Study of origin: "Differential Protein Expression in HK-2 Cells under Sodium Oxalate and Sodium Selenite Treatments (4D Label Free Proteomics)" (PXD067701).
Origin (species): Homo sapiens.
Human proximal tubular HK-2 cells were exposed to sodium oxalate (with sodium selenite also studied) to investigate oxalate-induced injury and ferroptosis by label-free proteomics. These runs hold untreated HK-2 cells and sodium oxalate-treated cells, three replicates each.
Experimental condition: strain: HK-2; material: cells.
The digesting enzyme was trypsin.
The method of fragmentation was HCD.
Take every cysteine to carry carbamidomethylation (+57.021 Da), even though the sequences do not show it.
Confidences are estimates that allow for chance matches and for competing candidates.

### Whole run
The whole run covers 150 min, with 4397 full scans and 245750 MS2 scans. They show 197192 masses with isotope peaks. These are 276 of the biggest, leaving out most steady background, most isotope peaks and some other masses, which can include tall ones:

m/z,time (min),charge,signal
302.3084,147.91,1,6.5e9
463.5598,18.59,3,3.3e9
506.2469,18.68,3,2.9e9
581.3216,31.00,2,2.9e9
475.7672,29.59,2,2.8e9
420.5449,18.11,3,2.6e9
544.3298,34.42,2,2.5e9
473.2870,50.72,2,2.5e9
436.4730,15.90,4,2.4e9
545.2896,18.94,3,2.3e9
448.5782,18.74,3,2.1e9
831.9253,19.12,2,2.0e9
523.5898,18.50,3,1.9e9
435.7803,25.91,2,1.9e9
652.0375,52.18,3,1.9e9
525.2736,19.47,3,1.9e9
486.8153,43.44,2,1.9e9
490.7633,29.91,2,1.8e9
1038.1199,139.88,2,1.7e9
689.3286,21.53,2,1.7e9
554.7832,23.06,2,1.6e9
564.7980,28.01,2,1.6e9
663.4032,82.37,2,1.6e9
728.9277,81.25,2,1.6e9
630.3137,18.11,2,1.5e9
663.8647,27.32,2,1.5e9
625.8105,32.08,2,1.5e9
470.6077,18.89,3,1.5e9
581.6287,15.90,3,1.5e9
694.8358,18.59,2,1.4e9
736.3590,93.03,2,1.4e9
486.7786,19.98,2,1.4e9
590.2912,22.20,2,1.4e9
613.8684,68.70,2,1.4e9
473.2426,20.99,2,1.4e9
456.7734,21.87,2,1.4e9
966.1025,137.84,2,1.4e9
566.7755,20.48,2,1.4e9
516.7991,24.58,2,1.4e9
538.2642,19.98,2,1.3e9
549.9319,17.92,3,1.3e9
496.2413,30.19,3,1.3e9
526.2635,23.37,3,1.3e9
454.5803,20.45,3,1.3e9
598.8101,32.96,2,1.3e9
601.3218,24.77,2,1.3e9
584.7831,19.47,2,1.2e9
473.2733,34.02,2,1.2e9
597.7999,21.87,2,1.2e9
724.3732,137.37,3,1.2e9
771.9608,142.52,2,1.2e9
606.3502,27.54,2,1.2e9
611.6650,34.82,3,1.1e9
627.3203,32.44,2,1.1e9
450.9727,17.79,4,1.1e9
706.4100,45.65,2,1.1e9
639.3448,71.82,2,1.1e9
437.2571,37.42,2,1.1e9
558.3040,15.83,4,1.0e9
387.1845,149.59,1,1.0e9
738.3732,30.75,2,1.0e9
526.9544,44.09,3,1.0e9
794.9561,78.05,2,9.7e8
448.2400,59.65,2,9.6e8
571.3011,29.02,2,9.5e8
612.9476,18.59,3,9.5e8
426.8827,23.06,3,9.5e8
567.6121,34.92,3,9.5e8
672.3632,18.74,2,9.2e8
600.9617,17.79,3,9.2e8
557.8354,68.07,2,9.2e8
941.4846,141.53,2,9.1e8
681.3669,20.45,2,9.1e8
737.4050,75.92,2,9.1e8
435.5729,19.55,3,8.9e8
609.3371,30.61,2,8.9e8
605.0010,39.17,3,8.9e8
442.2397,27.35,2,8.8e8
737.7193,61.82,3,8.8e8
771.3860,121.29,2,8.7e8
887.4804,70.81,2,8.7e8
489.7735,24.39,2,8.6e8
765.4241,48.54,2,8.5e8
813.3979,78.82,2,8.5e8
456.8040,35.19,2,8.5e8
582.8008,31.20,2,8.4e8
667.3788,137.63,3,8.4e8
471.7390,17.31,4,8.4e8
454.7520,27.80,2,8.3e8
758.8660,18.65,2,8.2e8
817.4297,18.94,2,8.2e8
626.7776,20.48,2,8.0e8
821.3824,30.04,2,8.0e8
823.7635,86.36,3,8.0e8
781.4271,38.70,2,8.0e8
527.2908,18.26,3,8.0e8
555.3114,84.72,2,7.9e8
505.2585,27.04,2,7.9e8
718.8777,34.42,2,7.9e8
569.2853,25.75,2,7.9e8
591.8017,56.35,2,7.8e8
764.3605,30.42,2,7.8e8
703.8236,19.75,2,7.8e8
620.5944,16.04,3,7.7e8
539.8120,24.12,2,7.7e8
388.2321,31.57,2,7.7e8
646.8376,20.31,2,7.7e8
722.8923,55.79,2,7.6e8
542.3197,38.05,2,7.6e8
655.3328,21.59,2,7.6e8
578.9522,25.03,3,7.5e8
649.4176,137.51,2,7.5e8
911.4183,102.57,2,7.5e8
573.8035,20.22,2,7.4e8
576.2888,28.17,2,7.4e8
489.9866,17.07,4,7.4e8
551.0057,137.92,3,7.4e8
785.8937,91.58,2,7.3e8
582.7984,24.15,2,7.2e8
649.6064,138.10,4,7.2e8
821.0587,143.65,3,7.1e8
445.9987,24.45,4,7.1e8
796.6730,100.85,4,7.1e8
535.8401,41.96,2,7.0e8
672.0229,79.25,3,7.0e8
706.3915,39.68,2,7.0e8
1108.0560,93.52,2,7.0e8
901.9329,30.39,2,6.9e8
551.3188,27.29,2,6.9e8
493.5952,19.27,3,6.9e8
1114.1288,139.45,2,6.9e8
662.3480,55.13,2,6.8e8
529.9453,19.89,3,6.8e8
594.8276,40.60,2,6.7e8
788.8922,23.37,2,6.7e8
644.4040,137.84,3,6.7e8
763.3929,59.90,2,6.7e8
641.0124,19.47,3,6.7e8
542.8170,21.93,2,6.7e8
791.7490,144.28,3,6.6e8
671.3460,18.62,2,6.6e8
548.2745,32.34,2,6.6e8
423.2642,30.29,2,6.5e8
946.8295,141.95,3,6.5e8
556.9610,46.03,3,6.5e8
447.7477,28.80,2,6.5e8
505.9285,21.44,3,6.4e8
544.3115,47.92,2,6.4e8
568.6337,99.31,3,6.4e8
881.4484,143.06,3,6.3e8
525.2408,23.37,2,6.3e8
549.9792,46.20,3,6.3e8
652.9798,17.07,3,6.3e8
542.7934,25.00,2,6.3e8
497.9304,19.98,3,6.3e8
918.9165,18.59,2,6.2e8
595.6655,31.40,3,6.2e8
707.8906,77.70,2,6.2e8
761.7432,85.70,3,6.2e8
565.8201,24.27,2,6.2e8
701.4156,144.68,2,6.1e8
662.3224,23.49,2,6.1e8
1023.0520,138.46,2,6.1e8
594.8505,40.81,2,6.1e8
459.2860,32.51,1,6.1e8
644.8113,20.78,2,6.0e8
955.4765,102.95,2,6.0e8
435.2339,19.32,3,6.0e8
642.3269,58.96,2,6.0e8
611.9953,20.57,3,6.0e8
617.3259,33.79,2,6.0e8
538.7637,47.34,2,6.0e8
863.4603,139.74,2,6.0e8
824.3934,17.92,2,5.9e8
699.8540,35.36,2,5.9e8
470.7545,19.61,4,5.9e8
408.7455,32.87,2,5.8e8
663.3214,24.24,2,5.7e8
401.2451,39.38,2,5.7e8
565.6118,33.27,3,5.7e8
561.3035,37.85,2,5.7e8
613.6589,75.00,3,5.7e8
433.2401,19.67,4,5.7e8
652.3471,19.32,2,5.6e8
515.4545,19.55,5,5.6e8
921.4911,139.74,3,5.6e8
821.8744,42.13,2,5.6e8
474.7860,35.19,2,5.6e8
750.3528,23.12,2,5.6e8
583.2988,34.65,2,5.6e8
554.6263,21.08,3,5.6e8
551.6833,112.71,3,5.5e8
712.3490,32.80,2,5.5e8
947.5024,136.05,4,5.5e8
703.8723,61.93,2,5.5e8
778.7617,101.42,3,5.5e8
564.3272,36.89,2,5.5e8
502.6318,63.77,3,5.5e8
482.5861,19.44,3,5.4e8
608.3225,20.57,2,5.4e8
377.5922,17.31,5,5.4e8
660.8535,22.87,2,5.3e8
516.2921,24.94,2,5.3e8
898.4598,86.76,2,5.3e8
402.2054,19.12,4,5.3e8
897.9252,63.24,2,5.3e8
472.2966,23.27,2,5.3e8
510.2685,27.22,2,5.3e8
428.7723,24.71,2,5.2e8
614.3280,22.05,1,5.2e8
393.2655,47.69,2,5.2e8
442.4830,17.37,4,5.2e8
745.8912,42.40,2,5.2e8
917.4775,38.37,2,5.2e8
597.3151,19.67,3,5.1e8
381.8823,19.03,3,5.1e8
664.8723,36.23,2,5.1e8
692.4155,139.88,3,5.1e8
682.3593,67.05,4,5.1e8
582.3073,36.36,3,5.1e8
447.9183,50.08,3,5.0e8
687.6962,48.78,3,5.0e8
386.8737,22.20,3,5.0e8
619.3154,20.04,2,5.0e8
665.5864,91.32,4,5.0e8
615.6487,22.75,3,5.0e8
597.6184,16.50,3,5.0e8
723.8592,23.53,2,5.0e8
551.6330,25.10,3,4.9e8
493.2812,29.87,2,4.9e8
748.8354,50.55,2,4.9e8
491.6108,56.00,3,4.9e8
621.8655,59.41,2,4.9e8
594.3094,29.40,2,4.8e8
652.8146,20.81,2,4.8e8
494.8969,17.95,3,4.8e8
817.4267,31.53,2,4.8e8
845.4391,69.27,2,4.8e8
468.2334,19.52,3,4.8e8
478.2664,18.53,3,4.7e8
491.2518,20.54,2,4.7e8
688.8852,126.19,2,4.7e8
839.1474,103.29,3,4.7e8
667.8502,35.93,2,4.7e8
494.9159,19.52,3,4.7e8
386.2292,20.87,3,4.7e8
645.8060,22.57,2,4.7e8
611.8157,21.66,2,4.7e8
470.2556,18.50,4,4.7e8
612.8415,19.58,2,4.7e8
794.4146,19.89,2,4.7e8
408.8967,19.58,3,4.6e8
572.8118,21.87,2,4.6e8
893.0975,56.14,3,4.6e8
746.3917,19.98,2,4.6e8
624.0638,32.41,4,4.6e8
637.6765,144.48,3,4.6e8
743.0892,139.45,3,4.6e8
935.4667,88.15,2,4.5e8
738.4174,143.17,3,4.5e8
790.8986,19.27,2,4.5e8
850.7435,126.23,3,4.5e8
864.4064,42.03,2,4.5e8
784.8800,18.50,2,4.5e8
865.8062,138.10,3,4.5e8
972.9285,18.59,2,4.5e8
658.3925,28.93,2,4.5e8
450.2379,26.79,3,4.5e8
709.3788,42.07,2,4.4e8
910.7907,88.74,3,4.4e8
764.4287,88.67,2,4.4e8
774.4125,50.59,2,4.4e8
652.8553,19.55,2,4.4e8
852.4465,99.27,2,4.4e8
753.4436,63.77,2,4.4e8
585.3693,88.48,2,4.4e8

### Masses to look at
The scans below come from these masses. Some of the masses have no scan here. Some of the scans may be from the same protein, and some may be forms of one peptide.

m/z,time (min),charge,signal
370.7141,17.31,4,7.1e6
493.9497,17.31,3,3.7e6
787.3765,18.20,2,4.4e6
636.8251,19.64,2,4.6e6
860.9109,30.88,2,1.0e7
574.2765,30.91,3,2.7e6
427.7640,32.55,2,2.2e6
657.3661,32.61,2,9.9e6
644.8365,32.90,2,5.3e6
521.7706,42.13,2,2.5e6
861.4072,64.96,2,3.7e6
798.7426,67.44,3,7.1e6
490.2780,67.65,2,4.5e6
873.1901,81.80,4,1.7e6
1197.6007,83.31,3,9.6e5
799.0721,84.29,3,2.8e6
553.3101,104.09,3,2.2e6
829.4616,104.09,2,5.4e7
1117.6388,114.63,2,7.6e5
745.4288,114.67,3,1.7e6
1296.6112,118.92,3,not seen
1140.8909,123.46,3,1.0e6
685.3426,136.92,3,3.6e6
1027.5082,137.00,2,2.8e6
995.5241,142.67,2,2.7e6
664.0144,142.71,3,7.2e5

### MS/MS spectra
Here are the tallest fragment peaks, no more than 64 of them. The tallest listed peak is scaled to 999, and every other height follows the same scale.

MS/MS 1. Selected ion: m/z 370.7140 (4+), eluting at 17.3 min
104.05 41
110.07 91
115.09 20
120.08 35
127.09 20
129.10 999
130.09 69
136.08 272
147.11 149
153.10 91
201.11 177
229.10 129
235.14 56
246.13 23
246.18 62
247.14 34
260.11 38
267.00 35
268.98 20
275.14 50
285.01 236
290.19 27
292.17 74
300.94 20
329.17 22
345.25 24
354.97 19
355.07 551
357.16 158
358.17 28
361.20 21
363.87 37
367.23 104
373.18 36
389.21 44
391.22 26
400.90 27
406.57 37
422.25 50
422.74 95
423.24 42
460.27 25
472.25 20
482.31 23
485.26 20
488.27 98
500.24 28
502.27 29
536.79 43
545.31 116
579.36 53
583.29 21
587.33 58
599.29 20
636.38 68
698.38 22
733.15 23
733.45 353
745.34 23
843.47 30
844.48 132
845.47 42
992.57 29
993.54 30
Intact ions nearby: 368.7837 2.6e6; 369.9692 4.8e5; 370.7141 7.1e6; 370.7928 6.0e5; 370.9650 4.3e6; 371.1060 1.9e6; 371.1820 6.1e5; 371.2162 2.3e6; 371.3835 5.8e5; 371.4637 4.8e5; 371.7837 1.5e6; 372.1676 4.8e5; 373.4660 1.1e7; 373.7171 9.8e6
Best candidate: VYKPMQPGPHVVK - 99%
Matched peaks: 104.05 = immonium M | 110.07 = immonium H | 129.10 = y1-H2O | 130.09 = y1-NH3 | 136.08 = immonium Y | 147.11 = y1 | 235.14 = a2 | 246.18 = y2 | 290.19 = y5++ | 345.25 = y3 | 357.16 = PMQ internal | 363.87 = y10+++ | 367.23 = y7++ | 406.57 = y11+++ | 422.74 = y8-NH3++ | 482.31 = y4 | 488.27 = y9-NH3++ | 536.79 = y10-NH3++ | 545.31 = y10++ | 579.36 = y5 | 587.33 = PGPHVV internal | 636.38 = y6 | 733.45 = y7 | 844.48 = y8-NH3

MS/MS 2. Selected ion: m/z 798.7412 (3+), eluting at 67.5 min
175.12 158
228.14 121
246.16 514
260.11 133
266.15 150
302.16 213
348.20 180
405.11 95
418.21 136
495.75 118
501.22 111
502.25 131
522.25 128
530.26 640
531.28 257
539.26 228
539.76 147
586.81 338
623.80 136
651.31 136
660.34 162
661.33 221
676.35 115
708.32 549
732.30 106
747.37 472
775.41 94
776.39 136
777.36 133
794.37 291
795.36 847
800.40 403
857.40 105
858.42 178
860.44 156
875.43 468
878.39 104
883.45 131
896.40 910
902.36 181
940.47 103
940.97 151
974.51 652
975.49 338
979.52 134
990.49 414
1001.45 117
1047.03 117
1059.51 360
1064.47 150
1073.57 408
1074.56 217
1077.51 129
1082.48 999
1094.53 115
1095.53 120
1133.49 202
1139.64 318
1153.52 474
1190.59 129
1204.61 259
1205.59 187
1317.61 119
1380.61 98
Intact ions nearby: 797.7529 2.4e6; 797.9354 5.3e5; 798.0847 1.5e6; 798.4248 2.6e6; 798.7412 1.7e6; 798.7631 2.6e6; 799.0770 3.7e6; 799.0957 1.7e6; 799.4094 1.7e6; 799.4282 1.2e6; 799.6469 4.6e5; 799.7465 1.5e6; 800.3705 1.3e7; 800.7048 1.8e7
Best candidate: NGNHVANSPVSIMVVQSEIGDAR - 99%
Matched peaks: 175.12 = y1 | 228.14 = VQ internal | 246.16 = y2 | 266.15 = y5++ | 418.21 = y4 | 495.75 = b10++ | 522.25 = b5 | 530.26 = b11-H2O++ | 531.28 = y5 | 539.26 = b11++ | 586.81 = b12-H2O++ | 660.34 = y6 | 661.33 = b13++ | 747.37 = y7 | 794.37 = b8 | 857.40 = y8-H2O | 858.42 = y8-NH3 | 875.43 = y8 | 974.51 = y9 | 990.49 = b10 | 1059.51 = b11-H2O | 1073.57 = y10 | 1077.51 = b11 | 1190.59 = b12 | 1204.61 = y11

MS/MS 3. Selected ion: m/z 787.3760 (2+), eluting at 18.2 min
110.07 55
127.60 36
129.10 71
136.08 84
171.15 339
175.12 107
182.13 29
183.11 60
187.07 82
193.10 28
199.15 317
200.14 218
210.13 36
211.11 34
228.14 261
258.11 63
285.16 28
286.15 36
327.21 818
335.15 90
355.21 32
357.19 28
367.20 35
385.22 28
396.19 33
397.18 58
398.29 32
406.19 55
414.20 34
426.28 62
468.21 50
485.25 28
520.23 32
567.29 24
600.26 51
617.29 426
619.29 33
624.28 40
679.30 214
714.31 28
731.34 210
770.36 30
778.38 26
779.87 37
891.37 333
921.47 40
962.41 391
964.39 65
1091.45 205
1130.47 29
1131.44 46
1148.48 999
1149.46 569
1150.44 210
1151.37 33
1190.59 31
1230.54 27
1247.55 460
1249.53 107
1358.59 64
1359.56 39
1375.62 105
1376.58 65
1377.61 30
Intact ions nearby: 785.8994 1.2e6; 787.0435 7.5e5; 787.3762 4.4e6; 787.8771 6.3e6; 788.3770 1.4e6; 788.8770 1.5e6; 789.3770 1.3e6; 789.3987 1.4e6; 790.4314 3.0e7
Best candidate: VVQVGEACNPNACR - 99%
Matched peaks: 171.15 = a2 | 175.12 = y1 | 187.07 = GE internal | 199.15 = b2 | 200.14 = VQ-CO internal | 228.14 = VQ internal | 285.16 = QVG internal | 286.15 = VGE internal | 327.21 = b3 | 335.15 = y2 | 406.19 = y3 | 414.20 = QVGE internal | 426.28 = b4 | 520.23 = y4 | 600.26 = y5-NH3 | 617.29 = y5 | 679.30 = y12-H2O++ | 714.31 = y6-NH3 | 731.34 = y6 | 778.38 = prec-H2O++ | 891.37 = y7 | 962.41 = y8 | 1091.45 = y9 | 1130.47 = y10-H2O | 1131.44 = y10-NH3 | 1148.48 = y10 | 1247.55 = y11

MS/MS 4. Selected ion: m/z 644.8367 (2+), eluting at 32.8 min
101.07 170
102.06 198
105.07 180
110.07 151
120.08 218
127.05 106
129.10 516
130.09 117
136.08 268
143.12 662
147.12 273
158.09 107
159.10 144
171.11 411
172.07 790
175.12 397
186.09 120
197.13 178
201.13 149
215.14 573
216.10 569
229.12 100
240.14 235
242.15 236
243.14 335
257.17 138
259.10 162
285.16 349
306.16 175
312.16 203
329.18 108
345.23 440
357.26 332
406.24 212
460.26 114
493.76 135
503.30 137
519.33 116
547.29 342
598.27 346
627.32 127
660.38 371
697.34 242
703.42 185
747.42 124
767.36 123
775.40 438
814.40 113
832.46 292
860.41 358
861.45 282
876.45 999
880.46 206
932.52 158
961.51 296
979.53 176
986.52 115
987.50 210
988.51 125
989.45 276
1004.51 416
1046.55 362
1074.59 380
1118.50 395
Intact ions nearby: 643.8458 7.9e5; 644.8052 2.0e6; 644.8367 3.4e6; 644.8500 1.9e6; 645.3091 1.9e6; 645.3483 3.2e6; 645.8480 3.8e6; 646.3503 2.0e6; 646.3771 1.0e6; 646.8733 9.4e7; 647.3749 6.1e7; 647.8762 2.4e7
Best candidate: GNLQTDLSDGLR - 99%
Matched peaks: 101.07 = immonium Q | 158.09 = y1-NH3 | 172.07 = b2 | 175.12 = y1 | 257.17 = a3 | 285.16 = b3 | 345.23 = y3 | 493.76 = y9-H2O++ | 547.29 = y5 | 660.38 = y6 | 775.40 = y7 | 876.45 = y8 | 1004.51 = y9

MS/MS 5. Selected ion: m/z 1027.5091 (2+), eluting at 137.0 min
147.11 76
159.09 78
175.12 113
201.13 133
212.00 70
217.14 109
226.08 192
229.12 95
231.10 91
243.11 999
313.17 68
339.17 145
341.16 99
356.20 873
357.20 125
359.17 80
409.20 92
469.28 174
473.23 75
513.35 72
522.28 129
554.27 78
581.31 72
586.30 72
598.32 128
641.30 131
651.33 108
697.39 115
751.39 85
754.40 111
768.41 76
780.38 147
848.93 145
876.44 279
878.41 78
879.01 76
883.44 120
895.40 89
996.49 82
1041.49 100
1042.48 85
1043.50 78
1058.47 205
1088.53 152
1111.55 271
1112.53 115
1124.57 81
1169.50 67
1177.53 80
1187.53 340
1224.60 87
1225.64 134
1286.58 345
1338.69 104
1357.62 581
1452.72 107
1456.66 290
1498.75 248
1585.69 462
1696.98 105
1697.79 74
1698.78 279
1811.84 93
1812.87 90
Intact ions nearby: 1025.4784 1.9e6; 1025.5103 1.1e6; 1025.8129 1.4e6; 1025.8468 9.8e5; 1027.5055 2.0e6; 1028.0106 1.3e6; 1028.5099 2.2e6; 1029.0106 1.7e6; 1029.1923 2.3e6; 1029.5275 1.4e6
Best candidate: EVEPFNNIDIEISMFEK - 90%
Matched peaks: 147.11 = y1 | 201.13 = a2 | 229.12 = b2 | 554.27 = y4 | 641.30 = y5 | 754.40 = y6 | 848.93 = y14++ | 883.44 = y7 | 996.49 = y8 | 1058.47 = b9 | 1111.55 = y9 | 1224.60 = y10 | 1338.69 = y11 | 1452.72 = y12

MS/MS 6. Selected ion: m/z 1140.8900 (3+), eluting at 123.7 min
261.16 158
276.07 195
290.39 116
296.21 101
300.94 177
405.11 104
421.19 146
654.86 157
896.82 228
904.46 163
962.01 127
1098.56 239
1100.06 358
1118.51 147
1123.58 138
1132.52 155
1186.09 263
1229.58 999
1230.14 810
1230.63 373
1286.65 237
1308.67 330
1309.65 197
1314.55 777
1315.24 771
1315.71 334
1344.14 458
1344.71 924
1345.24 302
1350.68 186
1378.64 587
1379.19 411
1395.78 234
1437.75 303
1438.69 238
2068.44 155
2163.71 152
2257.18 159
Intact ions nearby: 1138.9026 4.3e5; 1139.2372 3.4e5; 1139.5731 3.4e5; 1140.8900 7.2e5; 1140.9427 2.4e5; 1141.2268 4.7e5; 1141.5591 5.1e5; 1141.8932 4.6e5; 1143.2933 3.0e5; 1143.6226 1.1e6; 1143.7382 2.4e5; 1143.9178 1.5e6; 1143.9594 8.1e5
Best candidate: FLCDEGAGISGDYIDRVDEPLSCSYVLTIR - 90%
Matched peaks: 261.16 = b2 | 421.19 = b3 | 654.86 = y11++ | 904.46 = y15++ | 1098.56 = y9 | 1100.06 = y18++ | 1186.09 = y20++ | 1229.58 = y21++ | 1308.67 = y11 | 1437.75 = y12

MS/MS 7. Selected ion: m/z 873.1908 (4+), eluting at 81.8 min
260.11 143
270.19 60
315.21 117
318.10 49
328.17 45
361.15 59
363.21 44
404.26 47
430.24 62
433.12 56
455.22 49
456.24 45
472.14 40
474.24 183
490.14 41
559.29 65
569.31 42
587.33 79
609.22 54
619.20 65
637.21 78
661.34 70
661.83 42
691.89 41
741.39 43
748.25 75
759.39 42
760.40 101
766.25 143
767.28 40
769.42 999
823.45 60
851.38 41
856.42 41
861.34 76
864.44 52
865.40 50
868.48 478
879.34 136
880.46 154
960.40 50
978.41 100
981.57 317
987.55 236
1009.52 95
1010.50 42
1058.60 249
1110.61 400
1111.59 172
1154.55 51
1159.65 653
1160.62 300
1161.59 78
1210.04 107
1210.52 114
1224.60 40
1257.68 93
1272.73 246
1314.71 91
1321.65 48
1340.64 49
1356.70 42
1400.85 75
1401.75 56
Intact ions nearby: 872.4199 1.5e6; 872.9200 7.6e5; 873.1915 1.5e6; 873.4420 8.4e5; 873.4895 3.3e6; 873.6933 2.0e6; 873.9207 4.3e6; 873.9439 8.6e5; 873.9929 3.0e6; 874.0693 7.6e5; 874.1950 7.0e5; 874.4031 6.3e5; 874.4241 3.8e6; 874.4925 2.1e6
Best candidate: GLVEPVNVVDNGDGTHTVTYTPSQEGPYMVSVK - 60% or something else - 40%
Matched peaks: 270.19 = b3 | 315.21 = y3-H2O | 661.34 = y12++ | 823.45 = y7 | 880.46 = y8 | 1009.52 = y9 | 1224.60 = y11 | 1321.65 = y12
Probable co-eluting peptide: SDDDGFEIVPIEDPAK/2 at m/z 873.92, with 318.10 = b3 | 430.24 = y4 | 433.12 = b4 | 490.14 = b5 | 769.42 = y7 | 868.48 = y8 | 879.34 = b8 | 978.41 = b9 | 981.57 = y9 | 1110.61 = y10 | 1257.68 = y11 | 1314.71 = y12

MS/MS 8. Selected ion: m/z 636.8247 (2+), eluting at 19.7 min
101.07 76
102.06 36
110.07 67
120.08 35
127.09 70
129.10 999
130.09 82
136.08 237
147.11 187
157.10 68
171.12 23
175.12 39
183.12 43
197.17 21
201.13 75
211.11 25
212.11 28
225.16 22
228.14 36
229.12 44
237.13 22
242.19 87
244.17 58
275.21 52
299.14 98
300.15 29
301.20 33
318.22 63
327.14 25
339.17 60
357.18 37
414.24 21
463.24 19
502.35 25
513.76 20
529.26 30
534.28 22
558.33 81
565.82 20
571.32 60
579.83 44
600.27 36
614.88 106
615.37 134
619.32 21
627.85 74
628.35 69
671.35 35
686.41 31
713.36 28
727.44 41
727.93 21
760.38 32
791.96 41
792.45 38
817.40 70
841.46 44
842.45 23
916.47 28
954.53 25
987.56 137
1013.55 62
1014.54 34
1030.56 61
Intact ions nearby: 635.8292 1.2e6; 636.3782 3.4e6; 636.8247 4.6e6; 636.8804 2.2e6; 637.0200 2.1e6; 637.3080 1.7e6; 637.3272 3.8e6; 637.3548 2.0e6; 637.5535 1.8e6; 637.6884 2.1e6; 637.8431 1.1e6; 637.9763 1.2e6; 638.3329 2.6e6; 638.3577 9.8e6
Best candidate: EVQVGPEAGMQK - 99%
Matched peaks: 101.07 = immonium Q | 102.06 = a1 | 129.10 = y1-H2O | 130.09 = y1-NH3 | 147.11 = y1 | 201.13 = a2 | 211.11 = b2-H2O | 229.12 = b2 | 339.17 = b3-H2O | 357.18 = b3 | 463.24 = y4 | 513.76 = y10-H2O++ | 534.28 = y5 | 760.38 = y7 | 817.40 = y8 | 916.47 = y9

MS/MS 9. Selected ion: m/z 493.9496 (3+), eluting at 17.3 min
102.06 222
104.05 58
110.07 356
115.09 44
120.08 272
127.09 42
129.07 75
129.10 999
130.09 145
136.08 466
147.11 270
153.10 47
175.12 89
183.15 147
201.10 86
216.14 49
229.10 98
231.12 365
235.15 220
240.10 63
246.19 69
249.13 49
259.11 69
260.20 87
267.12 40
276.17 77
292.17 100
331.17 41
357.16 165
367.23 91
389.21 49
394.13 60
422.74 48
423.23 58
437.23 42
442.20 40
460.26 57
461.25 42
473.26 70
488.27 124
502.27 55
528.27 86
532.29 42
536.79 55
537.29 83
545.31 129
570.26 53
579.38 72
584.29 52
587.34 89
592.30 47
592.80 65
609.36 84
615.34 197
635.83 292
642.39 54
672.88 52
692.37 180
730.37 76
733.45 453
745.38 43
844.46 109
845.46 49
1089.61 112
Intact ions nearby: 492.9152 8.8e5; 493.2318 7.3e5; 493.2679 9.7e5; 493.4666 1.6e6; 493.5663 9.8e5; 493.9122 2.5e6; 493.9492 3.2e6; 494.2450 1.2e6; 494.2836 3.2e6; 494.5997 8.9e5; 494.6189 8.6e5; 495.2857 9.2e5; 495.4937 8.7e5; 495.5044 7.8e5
The same neutral mass as scan 1, at another charge and at about the same time. Shared peaks include that scan's y1, y2, y7, y7++ and y10++.
Best candidate: VYKPMQPGPHVVK - 90%
Matched peaks: 104.05 = immonium M | 110.07 = immonium H | 129.10 = y1-H2O | 130.09 = y1-NH3 | 136.08 = immonium Y | 147.11 = y1 | 235.15 = a2 | 246.19 = y2 | 357.16 = PMQ internal | 367.23 = y7++ | 422.74 = y8-NH3++ | 488.27 = PGPHV internal | 536.79 = y10-NH3++ | 545.31 = y10++ | 587.34 = PGPHVV internal | 609.36 = y11++ | 730.37 = b6-NH3 | 733.45 = y7 | 1089.61 = y10

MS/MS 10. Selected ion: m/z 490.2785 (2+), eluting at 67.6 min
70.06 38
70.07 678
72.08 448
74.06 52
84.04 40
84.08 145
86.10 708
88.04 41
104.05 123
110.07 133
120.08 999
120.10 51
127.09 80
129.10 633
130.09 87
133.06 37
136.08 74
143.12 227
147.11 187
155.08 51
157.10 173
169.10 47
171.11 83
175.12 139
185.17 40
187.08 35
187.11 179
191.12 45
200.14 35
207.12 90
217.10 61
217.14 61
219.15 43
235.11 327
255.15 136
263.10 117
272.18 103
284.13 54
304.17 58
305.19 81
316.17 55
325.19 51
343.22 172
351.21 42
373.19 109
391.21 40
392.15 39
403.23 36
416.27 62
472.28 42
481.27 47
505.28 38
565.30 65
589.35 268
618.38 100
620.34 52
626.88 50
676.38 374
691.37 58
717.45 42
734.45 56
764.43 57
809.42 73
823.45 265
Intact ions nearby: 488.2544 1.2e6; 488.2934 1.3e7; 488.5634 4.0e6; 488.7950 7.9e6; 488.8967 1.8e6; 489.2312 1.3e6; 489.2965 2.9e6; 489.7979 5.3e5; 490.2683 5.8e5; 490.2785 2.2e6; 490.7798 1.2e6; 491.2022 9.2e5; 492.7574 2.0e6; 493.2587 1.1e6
Best candidate: GVFSVFAPR - 99%
Matched peaks: 70.07 = immonium P | 72.08 = immonium V | 120.08 = immonium F | 129.10 = a2 | 157.10 = b2 | 169.10 = AP internal | 175.12 = y1 | 187.11 = SV internal | 207.12 = FS-CO internal | 235.11 = FS internal | 255.15 = y2-NH3 | 272.18 = y2 | 304.17 = b3 | 316.17 = FAP internal | 343.22 = y3 | 373.19 = b4-H2O | 391.21 = b4 | 403.23 = y7-H2O++ | 472.28 = y4-H2O | 481.27 = prec-H2O++ | 589.35 = y5 | 676.38 = y6 | 823.45 = y7

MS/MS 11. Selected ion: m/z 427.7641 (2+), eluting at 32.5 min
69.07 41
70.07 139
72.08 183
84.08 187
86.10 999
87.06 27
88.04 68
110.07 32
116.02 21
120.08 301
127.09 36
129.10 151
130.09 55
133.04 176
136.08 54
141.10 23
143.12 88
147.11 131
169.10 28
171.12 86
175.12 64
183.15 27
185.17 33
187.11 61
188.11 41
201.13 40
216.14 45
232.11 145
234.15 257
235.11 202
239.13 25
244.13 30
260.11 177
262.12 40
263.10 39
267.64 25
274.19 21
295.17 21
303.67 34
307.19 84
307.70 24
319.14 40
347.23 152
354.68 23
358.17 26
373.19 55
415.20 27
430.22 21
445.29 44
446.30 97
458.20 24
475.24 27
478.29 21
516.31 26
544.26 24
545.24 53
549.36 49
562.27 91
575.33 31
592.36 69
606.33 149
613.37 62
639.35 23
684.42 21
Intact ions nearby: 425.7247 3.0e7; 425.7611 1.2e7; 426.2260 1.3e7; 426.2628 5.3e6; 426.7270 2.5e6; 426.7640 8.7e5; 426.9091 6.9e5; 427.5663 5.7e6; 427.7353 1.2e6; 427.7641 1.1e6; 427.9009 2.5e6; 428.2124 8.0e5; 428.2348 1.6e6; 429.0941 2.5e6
Best candidate: GLAPLEVR - 60% or GLHTVLSK - 10% or something else - 30%
Matched peaks, assuming the first: 70.07 = immonium P | 72.08 = immonium V | 86.10 = immonium L/I | 143.12 = a2 | 171.12 = b2 | 175.12 = y1 | 274.19 = y2 | 307.19 = y5++ | 516.31 = y4 | 613.37 = y5 | 684.42 = y6

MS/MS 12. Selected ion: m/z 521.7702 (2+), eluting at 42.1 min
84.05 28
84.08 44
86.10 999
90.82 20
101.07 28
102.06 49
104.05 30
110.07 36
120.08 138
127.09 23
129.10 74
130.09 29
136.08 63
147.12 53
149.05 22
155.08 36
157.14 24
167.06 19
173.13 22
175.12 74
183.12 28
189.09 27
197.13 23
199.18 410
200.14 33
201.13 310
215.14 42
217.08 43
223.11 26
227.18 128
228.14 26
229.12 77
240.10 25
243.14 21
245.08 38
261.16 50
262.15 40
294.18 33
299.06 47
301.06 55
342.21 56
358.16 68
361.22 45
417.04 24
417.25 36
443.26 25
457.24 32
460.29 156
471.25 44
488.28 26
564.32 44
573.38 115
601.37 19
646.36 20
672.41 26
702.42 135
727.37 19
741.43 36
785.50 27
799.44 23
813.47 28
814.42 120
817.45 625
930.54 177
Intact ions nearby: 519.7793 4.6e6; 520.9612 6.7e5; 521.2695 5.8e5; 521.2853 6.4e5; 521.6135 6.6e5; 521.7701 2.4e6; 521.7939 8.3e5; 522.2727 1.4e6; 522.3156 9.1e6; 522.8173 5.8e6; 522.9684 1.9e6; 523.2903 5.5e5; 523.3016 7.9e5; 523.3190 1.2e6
Best candidate: DISYFGVGGK - 80% or something else - 20%
Matched peaks: 84.08 = immonium K-NH3 | 86.10 = immonium L/I | 120.08 = immonium F | 129.10 = y1-H2O | 130.09 = y1-NH3 | 136.08 = immonium Y | 147.12 = y1 | 201.13 = a2 | 229.12 = b2 | 261.16 = y3 | 417.25 = y5 | 564.32 = y6 | 727.37 = y7 | 814.42 = y8

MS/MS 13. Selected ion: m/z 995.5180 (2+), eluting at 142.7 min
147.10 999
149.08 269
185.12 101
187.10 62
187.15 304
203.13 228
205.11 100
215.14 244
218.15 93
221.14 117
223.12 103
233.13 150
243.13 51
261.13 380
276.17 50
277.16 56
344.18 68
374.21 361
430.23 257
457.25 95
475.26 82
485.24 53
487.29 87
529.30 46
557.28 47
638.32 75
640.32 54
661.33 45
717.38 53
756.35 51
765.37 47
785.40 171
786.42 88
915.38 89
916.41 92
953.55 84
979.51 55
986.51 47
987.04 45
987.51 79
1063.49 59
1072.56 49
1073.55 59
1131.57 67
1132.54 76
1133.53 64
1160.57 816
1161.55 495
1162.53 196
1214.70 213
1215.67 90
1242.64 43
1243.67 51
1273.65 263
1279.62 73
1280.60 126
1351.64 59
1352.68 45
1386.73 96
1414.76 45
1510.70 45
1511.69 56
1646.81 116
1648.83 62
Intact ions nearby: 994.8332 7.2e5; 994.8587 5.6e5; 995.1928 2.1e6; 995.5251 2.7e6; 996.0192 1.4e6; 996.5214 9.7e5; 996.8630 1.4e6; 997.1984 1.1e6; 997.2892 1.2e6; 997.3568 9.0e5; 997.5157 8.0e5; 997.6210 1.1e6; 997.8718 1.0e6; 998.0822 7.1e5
Best candidate: TLEPYILPFMFYNDVK - 99%
Matched peaks: 187.15 = a2 | 215.14 = b2 | 344.18 = b3 | 374.21 = PYI internal | 457.25 = y4-H2O | 475.26 = y4 | 487.29 = PYIL internal | 638.32 = y5 | 717.38 = b6 | 916.41 = y7 | 986.51 = prec-H2O++ | 1063.49 = y8 | 1160.57 = y9 | 1273.65 = y10 | 1352.68 = b11 | 1386.73 = y11 | 1646.81 = y13

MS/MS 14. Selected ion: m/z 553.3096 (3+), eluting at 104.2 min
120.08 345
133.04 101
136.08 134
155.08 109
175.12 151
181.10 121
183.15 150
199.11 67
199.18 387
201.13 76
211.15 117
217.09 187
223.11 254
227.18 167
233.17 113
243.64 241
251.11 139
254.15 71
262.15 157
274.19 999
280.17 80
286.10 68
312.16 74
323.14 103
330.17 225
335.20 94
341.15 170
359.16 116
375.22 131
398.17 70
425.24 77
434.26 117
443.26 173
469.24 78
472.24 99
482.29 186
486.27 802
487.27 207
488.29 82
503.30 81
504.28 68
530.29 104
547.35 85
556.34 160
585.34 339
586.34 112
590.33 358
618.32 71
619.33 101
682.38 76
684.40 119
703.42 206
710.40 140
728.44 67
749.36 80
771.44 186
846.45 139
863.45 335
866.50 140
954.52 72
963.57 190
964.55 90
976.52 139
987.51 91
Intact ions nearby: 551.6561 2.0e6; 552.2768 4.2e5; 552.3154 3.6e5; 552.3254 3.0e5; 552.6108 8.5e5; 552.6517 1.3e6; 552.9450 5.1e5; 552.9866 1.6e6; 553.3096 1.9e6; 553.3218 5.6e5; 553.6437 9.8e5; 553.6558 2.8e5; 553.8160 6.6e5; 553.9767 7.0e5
Best candidate: SYFPTVPGVYIVSTK - 85% or something else - 15%
Matched peaks: 120.08 = immonium F | 136.08 = immonium Y | 223.11 = a2 | 251.11 = b2 | 335.20 = y3 | 398.17 = b3 | 425.24 = y8-NH3++ | 434.26 = y4 | 482.29 = y9++ | 547.35 = y5 | 710.40 = y6 | 866.50 = y8 | 963.57 = y9

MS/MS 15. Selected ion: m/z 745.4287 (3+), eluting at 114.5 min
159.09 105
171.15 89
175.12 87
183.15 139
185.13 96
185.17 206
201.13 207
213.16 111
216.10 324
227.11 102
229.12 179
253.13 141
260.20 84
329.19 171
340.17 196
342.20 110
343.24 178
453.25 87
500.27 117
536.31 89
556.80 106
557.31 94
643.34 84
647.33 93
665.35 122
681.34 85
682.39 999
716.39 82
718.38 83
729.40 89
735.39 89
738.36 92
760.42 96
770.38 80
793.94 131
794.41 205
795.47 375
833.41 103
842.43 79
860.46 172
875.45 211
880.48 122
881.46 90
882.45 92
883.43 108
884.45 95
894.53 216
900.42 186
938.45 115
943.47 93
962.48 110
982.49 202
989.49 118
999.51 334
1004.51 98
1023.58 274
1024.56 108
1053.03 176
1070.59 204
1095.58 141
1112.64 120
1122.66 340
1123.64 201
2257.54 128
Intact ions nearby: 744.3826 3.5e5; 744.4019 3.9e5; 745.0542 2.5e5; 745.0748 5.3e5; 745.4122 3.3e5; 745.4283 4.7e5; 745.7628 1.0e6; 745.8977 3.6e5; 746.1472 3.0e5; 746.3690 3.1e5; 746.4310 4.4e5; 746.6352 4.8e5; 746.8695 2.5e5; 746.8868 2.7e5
Best candidate: TNILNSEQVIVEVLPNQPVK - 99%
Matched peaks: 216.10 = b2 | 329.19 = b3 | 342.20 = IVE internal | 343.24 = y3 | 453.25 = LPNQ internal | 643.34 = b6 | 665.35 = y6-NH3 | 682.39 = y6 | 795.47 = y7 | 894.53 = y8 | 900.42 = b8 | 982.49 = b9-NH3 | 999.51 = b9 | 1023.58 = y9 | 1095.58 = b10-NH3 | 1122.66 = y10

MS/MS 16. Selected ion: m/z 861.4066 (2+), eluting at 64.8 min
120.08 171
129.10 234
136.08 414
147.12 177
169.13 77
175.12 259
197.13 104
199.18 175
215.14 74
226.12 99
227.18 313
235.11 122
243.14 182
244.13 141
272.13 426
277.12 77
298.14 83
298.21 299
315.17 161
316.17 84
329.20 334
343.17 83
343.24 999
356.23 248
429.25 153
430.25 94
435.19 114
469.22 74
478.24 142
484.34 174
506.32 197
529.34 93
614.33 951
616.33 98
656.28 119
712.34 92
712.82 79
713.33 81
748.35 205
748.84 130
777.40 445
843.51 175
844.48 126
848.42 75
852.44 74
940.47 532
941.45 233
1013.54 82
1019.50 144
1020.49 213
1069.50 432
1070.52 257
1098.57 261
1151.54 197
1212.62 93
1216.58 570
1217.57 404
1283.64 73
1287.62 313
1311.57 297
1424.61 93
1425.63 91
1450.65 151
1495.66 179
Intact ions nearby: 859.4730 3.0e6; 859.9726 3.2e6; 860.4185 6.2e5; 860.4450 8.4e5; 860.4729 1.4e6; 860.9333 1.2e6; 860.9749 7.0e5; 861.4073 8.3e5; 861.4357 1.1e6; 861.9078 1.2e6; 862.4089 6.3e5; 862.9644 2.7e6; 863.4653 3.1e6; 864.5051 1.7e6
Best candidate: DGVYAFEYYPSTPGR - 99%
Matched peaks: 120.08 = immonium F | 136.08 = immonium Y | 175.12 = y1 | 244.13 = a3 | 272.13 = b3 | 329.20 = y3 | 430.25 = y4 | 435.19 = b4 | 614.33 = y6 | 777.40 = y7 | 940.47 = y8 | 1069.50 = y9 | 1216.58 = y10 | 1287.62 = y11

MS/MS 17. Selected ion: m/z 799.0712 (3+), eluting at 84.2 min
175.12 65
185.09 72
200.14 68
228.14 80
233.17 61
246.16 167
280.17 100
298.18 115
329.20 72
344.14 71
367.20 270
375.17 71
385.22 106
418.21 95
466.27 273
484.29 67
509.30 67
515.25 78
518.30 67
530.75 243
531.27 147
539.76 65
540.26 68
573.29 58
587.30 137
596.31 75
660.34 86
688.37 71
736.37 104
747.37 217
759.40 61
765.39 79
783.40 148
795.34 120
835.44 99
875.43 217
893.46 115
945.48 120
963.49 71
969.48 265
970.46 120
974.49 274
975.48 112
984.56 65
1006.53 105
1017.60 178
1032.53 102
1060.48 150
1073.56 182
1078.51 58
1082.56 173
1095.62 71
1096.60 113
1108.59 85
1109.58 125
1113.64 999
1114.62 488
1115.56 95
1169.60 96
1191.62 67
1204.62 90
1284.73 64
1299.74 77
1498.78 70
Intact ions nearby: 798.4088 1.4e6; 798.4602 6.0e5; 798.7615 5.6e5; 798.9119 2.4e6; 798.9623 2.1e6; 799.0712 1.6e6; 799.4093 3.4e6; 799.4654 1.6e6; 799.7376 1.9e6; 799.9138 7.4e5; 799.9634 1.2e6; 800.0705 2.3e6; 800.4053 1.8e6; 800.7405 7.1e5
Relative to scan 2, this peptide measures about 0.99 Da heavier. Recurring here: scan 2's y2, y4, y6, y7, y8, y9, y10 and y11. Moved by the same mass, divided by the ion's charge: scan 2's b8 to 795.34, b11 to 1078.51, b11++ to 539.76.
Best candidate: N(+0.98)GNHVANSPVSIMVVQSEIGDAR - 75% or NGNHVAN(+0.98)SPVSIMVVQSEIGDAR - 10% or NGN(+0.98)HVANSPVSIMVVQSEIGDAR - 5%
Matched peaks, assuming the first: 175.12 = y1 | 246.16 = y2 | 418.21 = y4 | 530.75 = b11-H2O++ | 539.76 = b11++ | 540.26 = b11++ 13C | 587.30 = b12-H2O++ | 596.31 = b12++ | 660.34 = y6 | 747.37 = y7 | 795.34 = b8 | 835.44 = y16-H2O++ | 875.43 = y8 | 974.49 = y9 | 1060.48 = b11-H2O | 1073.56 = y10 | 1078.51 = b11 | 1204.62 = y11

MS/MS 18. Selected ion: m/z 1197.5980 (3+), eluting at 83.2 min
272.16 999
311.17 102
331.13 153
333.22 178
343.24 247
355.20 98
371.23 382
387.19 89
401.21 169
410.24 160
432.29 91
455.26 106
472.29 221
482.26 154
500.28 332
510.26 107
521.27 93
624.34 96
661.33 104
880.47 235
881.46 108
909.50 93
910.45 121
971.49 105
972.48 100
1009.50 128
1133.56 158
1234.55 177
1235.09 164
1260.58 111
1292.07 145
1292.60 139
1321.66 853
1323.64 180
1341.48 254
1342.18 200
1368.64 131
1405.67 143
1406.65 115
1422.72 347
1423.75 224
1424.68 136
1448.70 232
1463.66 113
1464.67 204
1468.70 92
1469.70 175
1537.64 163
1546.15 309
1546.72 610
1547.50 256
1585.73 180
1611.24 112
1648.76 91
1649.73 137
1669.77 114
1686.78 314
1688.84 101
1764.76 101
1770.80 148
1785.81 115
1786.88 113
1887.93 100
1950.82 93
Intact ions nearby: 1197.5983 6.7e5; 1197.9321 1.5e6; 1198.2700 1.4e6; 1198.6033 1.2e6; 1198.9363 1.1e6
Best candidate: TGLVEPVNVVDNGDGTHTVTYTPSQEGPYMVSVK - 90%
Matched peaks: 272.16 = b3 | 311.17 = PVN internal | 333.22 = y3 | 343.24 = a4 | 371.23 = b4 | 410.24 = PVNV internal | 432.29 = y4 | 482.26 = b5-H2O | 500.28 = b5 | 624.34 = PVNVVD internal | 661.33 = y12++ | 880.47 = y8 | 909.50 = b9 | 1009.50 = y9 | 1292.07 = y24++ | 1321.66 = y12 | 1405.67 = y13-NH3 | 1422.72 = y13 | 1424.68 = b28-NH3++ | 1448.70 = b15-H2O | 1585.73 = y14 | 1669.77 = y15-NH3 | 1686.78 = y15 | 1887.93 = b19-NH3
Probable co-eluting peptide: SQDIDADGQGFCQGGFSIDFTK/2 at m/z 1197.04, with 510.26 = y4 | 971.49 = y9 | 1406.65 = y12 | 1648.76 = y15

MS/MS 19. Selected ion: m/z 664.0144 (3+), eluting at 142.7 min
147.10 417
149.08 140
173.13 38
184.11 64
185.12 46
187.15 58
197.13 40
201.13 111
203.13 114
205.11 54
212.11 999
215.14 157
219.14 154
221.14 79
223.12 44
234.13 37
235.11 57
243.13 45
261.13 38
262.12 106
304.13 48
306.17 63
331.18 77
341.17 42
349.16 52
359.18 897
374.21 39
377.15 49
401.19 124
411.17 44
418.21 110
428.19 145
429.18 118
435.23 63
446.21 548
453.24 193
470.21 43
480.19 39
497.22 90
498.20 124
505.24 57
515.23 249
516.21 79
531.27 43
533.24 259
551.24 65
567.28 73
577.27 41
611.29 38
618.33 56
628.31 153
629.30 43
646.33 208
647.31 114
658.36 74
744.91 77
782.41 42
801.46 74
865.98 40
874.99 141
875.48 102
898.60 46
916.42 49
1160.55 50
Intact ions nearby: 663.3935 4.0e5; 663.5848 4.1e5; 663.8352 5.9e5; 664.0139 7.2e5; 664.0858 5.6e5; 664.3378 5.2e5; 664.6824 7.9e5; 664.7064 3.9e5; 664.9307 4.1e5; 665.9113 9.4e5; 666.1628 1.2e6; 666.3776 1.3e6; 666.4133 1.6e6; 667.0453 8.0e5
The same neutral mass as scan 13, at another charge and at about the same time. Recurring here: scan 13's b2, y7 and y9.
Best candidate: TLEPYILPFMFYNDVK - 60% or something else - 40%
Matched peaks: 187.15 = a2 | 197.13 = b2-H2O | 215.14 = b2 | 628.31 = y10-H2O++ | 916.42 = y7 | 1160.55 = y9

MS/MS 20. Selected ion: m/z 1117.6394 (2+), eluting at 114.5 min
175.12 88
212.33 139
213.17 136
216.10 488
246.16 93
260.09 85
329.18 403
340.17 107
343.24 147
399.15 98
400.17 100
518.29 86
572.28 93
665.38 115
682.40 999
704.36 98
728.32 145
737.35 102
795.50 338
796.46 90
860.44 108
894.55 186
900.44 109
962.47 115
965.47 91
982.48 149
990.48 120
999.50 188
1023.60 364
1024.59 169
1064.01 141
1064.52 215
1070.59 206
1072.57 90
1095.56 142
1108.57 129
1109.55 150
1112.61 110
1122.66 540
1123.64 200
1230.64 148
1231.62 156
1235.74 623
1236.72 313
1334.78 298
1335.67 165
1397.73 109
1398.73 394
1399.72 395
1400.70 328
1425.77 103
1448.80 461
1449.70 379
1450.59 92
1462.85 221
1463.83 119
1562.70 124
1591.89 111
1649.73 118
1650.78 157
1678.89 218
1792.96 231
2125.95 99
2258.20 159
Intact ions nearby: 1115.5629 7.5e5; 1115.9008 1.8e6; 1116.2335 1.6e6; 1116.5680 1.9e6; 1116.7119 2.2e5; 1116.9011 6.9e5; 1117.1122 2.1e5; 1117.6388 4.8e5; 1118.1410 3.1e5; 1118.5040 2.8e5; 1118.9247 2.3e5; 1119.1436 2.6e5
The same neutral mass as scan 15, at another charge and at about the same time. Recurring here: that scan's b3, b8, b9, y3, y6, y8, y9 and y10.
Best candidate: TNILNSEQVIVEVLPNQPVK - 99%
Matched peaks: 216.10 = b2 | 329.18 = b3 | 343.24 = y3 | 682.40 = y6 | 796.46 = y14++ | 894.55 = y8 | 900.44 = b8 | 982.48 = b9-NH3 | 999.50 = b9 | 1023.60 = y9 | 1095.56 = b10-NH3 | 1112.61 = b10 | 1122.66 = y10 | 1235.74 = y11 | 1334.78 = y12 | 1462.85 = y13 | 1591.89 = y14 | 1792.96 = y16

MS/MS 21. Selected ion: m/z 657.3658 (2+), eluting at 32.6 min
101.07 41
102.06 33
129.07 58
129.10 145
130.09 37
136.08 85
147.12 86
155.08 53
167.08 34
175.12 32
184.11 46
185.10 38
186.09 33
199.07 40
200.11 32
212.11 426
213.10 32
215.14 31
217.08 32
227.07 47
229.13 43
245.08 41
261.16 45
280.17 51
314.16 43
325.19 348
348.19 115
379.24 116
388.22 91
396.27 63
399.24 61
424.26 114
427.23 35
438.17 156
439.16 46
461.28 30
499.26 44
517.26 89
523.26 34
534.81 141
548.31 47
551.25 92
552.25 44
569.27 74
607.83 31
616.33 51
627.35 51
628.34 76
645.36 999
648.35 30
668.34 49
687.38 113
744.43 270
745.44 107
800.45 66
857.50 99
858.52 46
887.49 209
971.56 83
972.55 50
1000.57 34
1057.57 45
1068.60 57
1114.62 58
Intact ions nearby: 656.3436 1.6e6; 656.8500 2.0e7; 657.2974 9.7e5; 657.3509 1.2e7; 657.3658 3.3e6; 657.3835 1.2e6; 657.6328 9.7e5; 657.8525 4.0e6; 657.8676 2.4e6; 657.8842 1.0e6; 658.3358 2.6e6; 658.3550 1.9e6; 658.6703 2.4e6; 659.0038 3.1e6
Best candidate: AGAGGLSIAVEGPSK - 99%
Matched peaks: 101.07 = a2 | 102.06 = immonium E | 129.07 = b2 | 129.10 = y1-H2O | 130.09 = y1-NH3 | 147.12 = y1 | 200.11 = b3 | 388.22 = y4 | 399.24 = a6 | 427.23 = b6 | 499.26 = y5-H2O | 517.26 = y5 | 616.33 = y6 | 627.35 = b8 | 648.35 = prec-H2O++ | 687.38 = y7 | 800.45 = y8 | 887.49 = y9 | 1000.57 = y10 | 1057.57 = y11 | 1114.62 = y12

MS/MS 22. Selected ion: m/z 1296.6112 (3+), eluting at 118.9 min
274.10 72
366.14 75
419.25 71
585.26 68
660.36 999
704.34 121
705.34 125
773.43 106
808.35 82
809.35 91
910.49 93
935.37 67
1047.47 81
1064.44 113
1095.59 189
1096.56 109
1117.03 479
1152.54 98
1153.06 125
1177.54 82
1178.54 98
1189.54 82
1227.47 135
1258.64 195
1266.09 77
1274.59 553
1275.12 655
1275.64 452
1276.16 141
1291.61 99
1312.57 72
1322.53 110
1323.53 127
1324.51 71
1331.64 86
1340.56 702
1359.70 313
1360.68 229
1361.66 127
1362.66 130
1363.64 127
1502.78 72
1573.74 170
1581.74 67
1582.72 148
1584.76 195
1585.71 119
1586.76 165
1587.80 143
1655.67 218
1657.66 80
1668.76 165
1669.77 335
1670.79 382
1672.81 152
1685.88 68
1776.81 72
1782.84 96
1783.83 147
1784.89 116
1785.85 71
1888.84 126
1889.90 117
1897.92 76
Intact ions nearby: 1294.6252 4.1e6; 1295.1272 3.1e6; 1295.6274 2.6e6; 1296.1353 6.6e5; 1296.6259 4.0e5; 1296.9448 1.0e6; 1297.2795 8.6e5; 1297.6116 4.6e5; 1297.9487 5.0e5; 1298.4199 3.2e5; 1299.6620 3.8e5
Best candidate: DNKDGSCSAEYIPFAPGDYDVNITYGGAHIPGSPFR - 90%
Matched peaks: 419.25 = y3 | 660.36 = y6 | 773.43 = y7 | 910.49 = y8 | 935.37 = b9 | 1095.59 = y11 | 1117.03 = y21++ | 1152.54 = y22++ | 1177.54 = y33+++ | 1227.47 = b11 | 1258.64 = y12 | 1266.09 = y24-NH3++ | 1322.53 = b12-H2O | 1323.53 = b12-NH3 | 1340.56 = b12 | 1359.70 = y13 | 1655.67 = b15 | 1670.79 = y31-H2O++ | 1685.88 = y16 | 1783.83 = b34++

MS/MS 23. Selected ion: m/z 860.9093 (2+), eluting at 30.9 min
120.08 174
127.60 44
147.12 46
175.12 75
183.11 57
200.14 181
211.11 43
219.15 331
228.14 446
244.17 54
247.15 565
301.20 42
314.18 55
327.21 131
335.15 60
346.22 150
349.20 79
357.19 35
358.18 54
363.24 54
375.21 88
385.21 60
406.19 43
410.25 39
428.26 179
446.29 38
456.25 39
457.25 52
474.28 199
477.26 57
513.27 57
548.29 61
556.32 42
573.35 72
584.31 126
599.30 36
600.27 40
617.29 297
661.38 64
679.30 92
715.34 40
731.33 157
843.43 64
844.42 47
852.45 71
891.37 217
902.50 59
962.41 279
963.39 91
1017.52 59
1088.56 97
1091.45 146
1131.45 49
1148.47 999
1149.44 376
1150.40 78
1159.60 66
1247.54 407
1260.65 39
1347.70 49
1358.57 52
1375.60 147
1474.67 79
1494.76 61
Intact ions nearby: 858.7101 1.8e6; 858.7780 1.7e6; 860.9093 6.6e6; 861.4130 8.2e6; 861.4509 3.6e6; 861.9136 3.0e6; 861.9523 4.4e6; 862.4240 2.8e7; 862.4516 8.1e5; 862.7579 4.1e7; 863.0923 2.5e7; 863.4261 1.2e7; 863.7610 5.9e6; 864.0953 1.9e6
Against scan 3, the neutral mass is about 147.07 Da heavier. The peaks in common include scan 3's y3, y5, y6, y7, y8, y9, y10 and y11. Moved by the same mass: scan 3's b2 to 346.22 (b3 here), b3 to 474.28 (b4 here), b4 to 573.35 (b5 here).
Best candidate: FVVQVGEACNPNACR - 99%
Matched peaks: 120.08 = immonium F | 175.12 = y1 | 200.14 = VQ-CO internal | 219.15 = a2 | 228.14 = VQ internal | 247.15 = b2 | 327.21 = VVQ internal | 335.15 = y2 | 346.22 = b3 | 406.19 = y3 | 457.25 = b4-NH3 | 474.28 = b4 | 556.32 = b5-NH3 | 573.35 = b5 | 600.27 = y5-NH3 | 617.29 = y5 | 679.30 = y12-H2O++ | 731.33 = y6 | 891.37 = y7 | 962.41 = y8 | 1091.45 = y9 | 1131.45 = y10-NH3 | 1148.47 = y10 | 1247.54 = y11 | 1358.57 = y12-NH3 | 1375.60 = y12 | 1474.67 = y13

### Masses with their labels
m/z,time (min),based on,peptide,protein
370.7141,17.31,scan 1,VYKPMQPGPHVVK,FLNB
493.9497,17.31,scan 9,VYKPMQPGPHVVK,FLNB
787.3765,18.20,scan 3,VVQVGEACNPNACR,FLNB
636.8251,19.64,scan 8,EVQVGPEAGMQK,FLNB
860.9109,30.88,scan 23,FVVQVGEACNPNACR,FLNB
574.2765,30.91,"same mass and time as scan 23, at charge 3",FVVQVGEACNPNACR,FLNB
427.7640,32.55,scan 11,GLAPLEVR (uncertain),"FLNB, if the peptide is right"
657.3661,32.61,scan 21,AGAGGLSIAVEGPSK,FLNB (or a close relative)
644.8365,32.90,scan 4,GNLQTDLSDGLR,FLNB
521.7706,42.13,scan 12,DISYFGVGGK (uncertain),"SMCHD1, if the peptide is right"
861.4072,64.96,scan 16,DGVYAFEYYPSTPGR,FLNB
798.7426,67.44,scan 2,NGNHVANSPVSIMVVQSEIGDAR,FLNB
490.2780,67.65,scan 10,GVFSVFAPR,SMCHD1
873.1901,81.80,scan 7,GLVEPVNVVDNGDGTHTVTYTPSQEGPYMVSVK (uncertain),"FLNB, if the peptide is right"
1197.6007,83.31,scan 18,TGLVEPVNVVDNGDGTHTVTYTPSQEGPYMVSVK,a variant or close relative of FLNB
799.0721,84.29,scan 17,N(+0.98)GNHVANSPVSIMVVQSEIGDAR (site uncertain),FLNB
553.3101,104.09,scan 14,SYFPTVPGVYIVSTK,FLNB
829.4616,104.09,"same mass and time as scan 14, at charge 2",SYFPTVPGVYIVSTK,FLNB
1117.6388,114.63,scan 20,TNILNSEQVIVEVLPNQPVK,SMCHD1
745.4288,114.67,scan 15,TNILNSEQVIVEVLPNQPVK,SMCHD1
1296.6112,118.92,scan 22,DNKDGSCSAEYIPFAPGDYDVNITYGGAHIPGSPFR,FLNB
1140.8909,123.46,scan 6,FLCDEGAGISGDYIDRVDEPLSCSYVLTIR,OS9
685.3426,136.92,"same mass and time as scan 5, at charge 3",EVEPFNNIDIEISMFEK,SMCHD1
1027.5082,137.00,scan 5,EVEPFNNIDIEISMFEK,SMCHD1
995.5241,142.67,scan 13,TLEPYILPFMFYNDVK,SMCHD1
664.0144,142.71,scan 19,TLEPYILPFMFYNDVK (uncertain),"SMCHD1, if the peptide is right"

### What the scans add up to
- Scans 1, 2, 3, 4, 8, 9, 14, 16, 17, 18, 21, 22 and 23: 11 peptides of Filamin-B (FLNB, O75369) or of its close relatives. Scans 7 and 11 may belong here too.
- Scans 5, 10, 13, 15 and 20: 4 peptides of Structural maintenance of chromosomes flexible hinge domain-containing protein 1 (SMCHD1, A6NHR9). These scans cover residues 367-383, 1328-1336, 1471-1490 and 1603-1618 of its 2005 residues. Scans 12 and 19 may belong here too.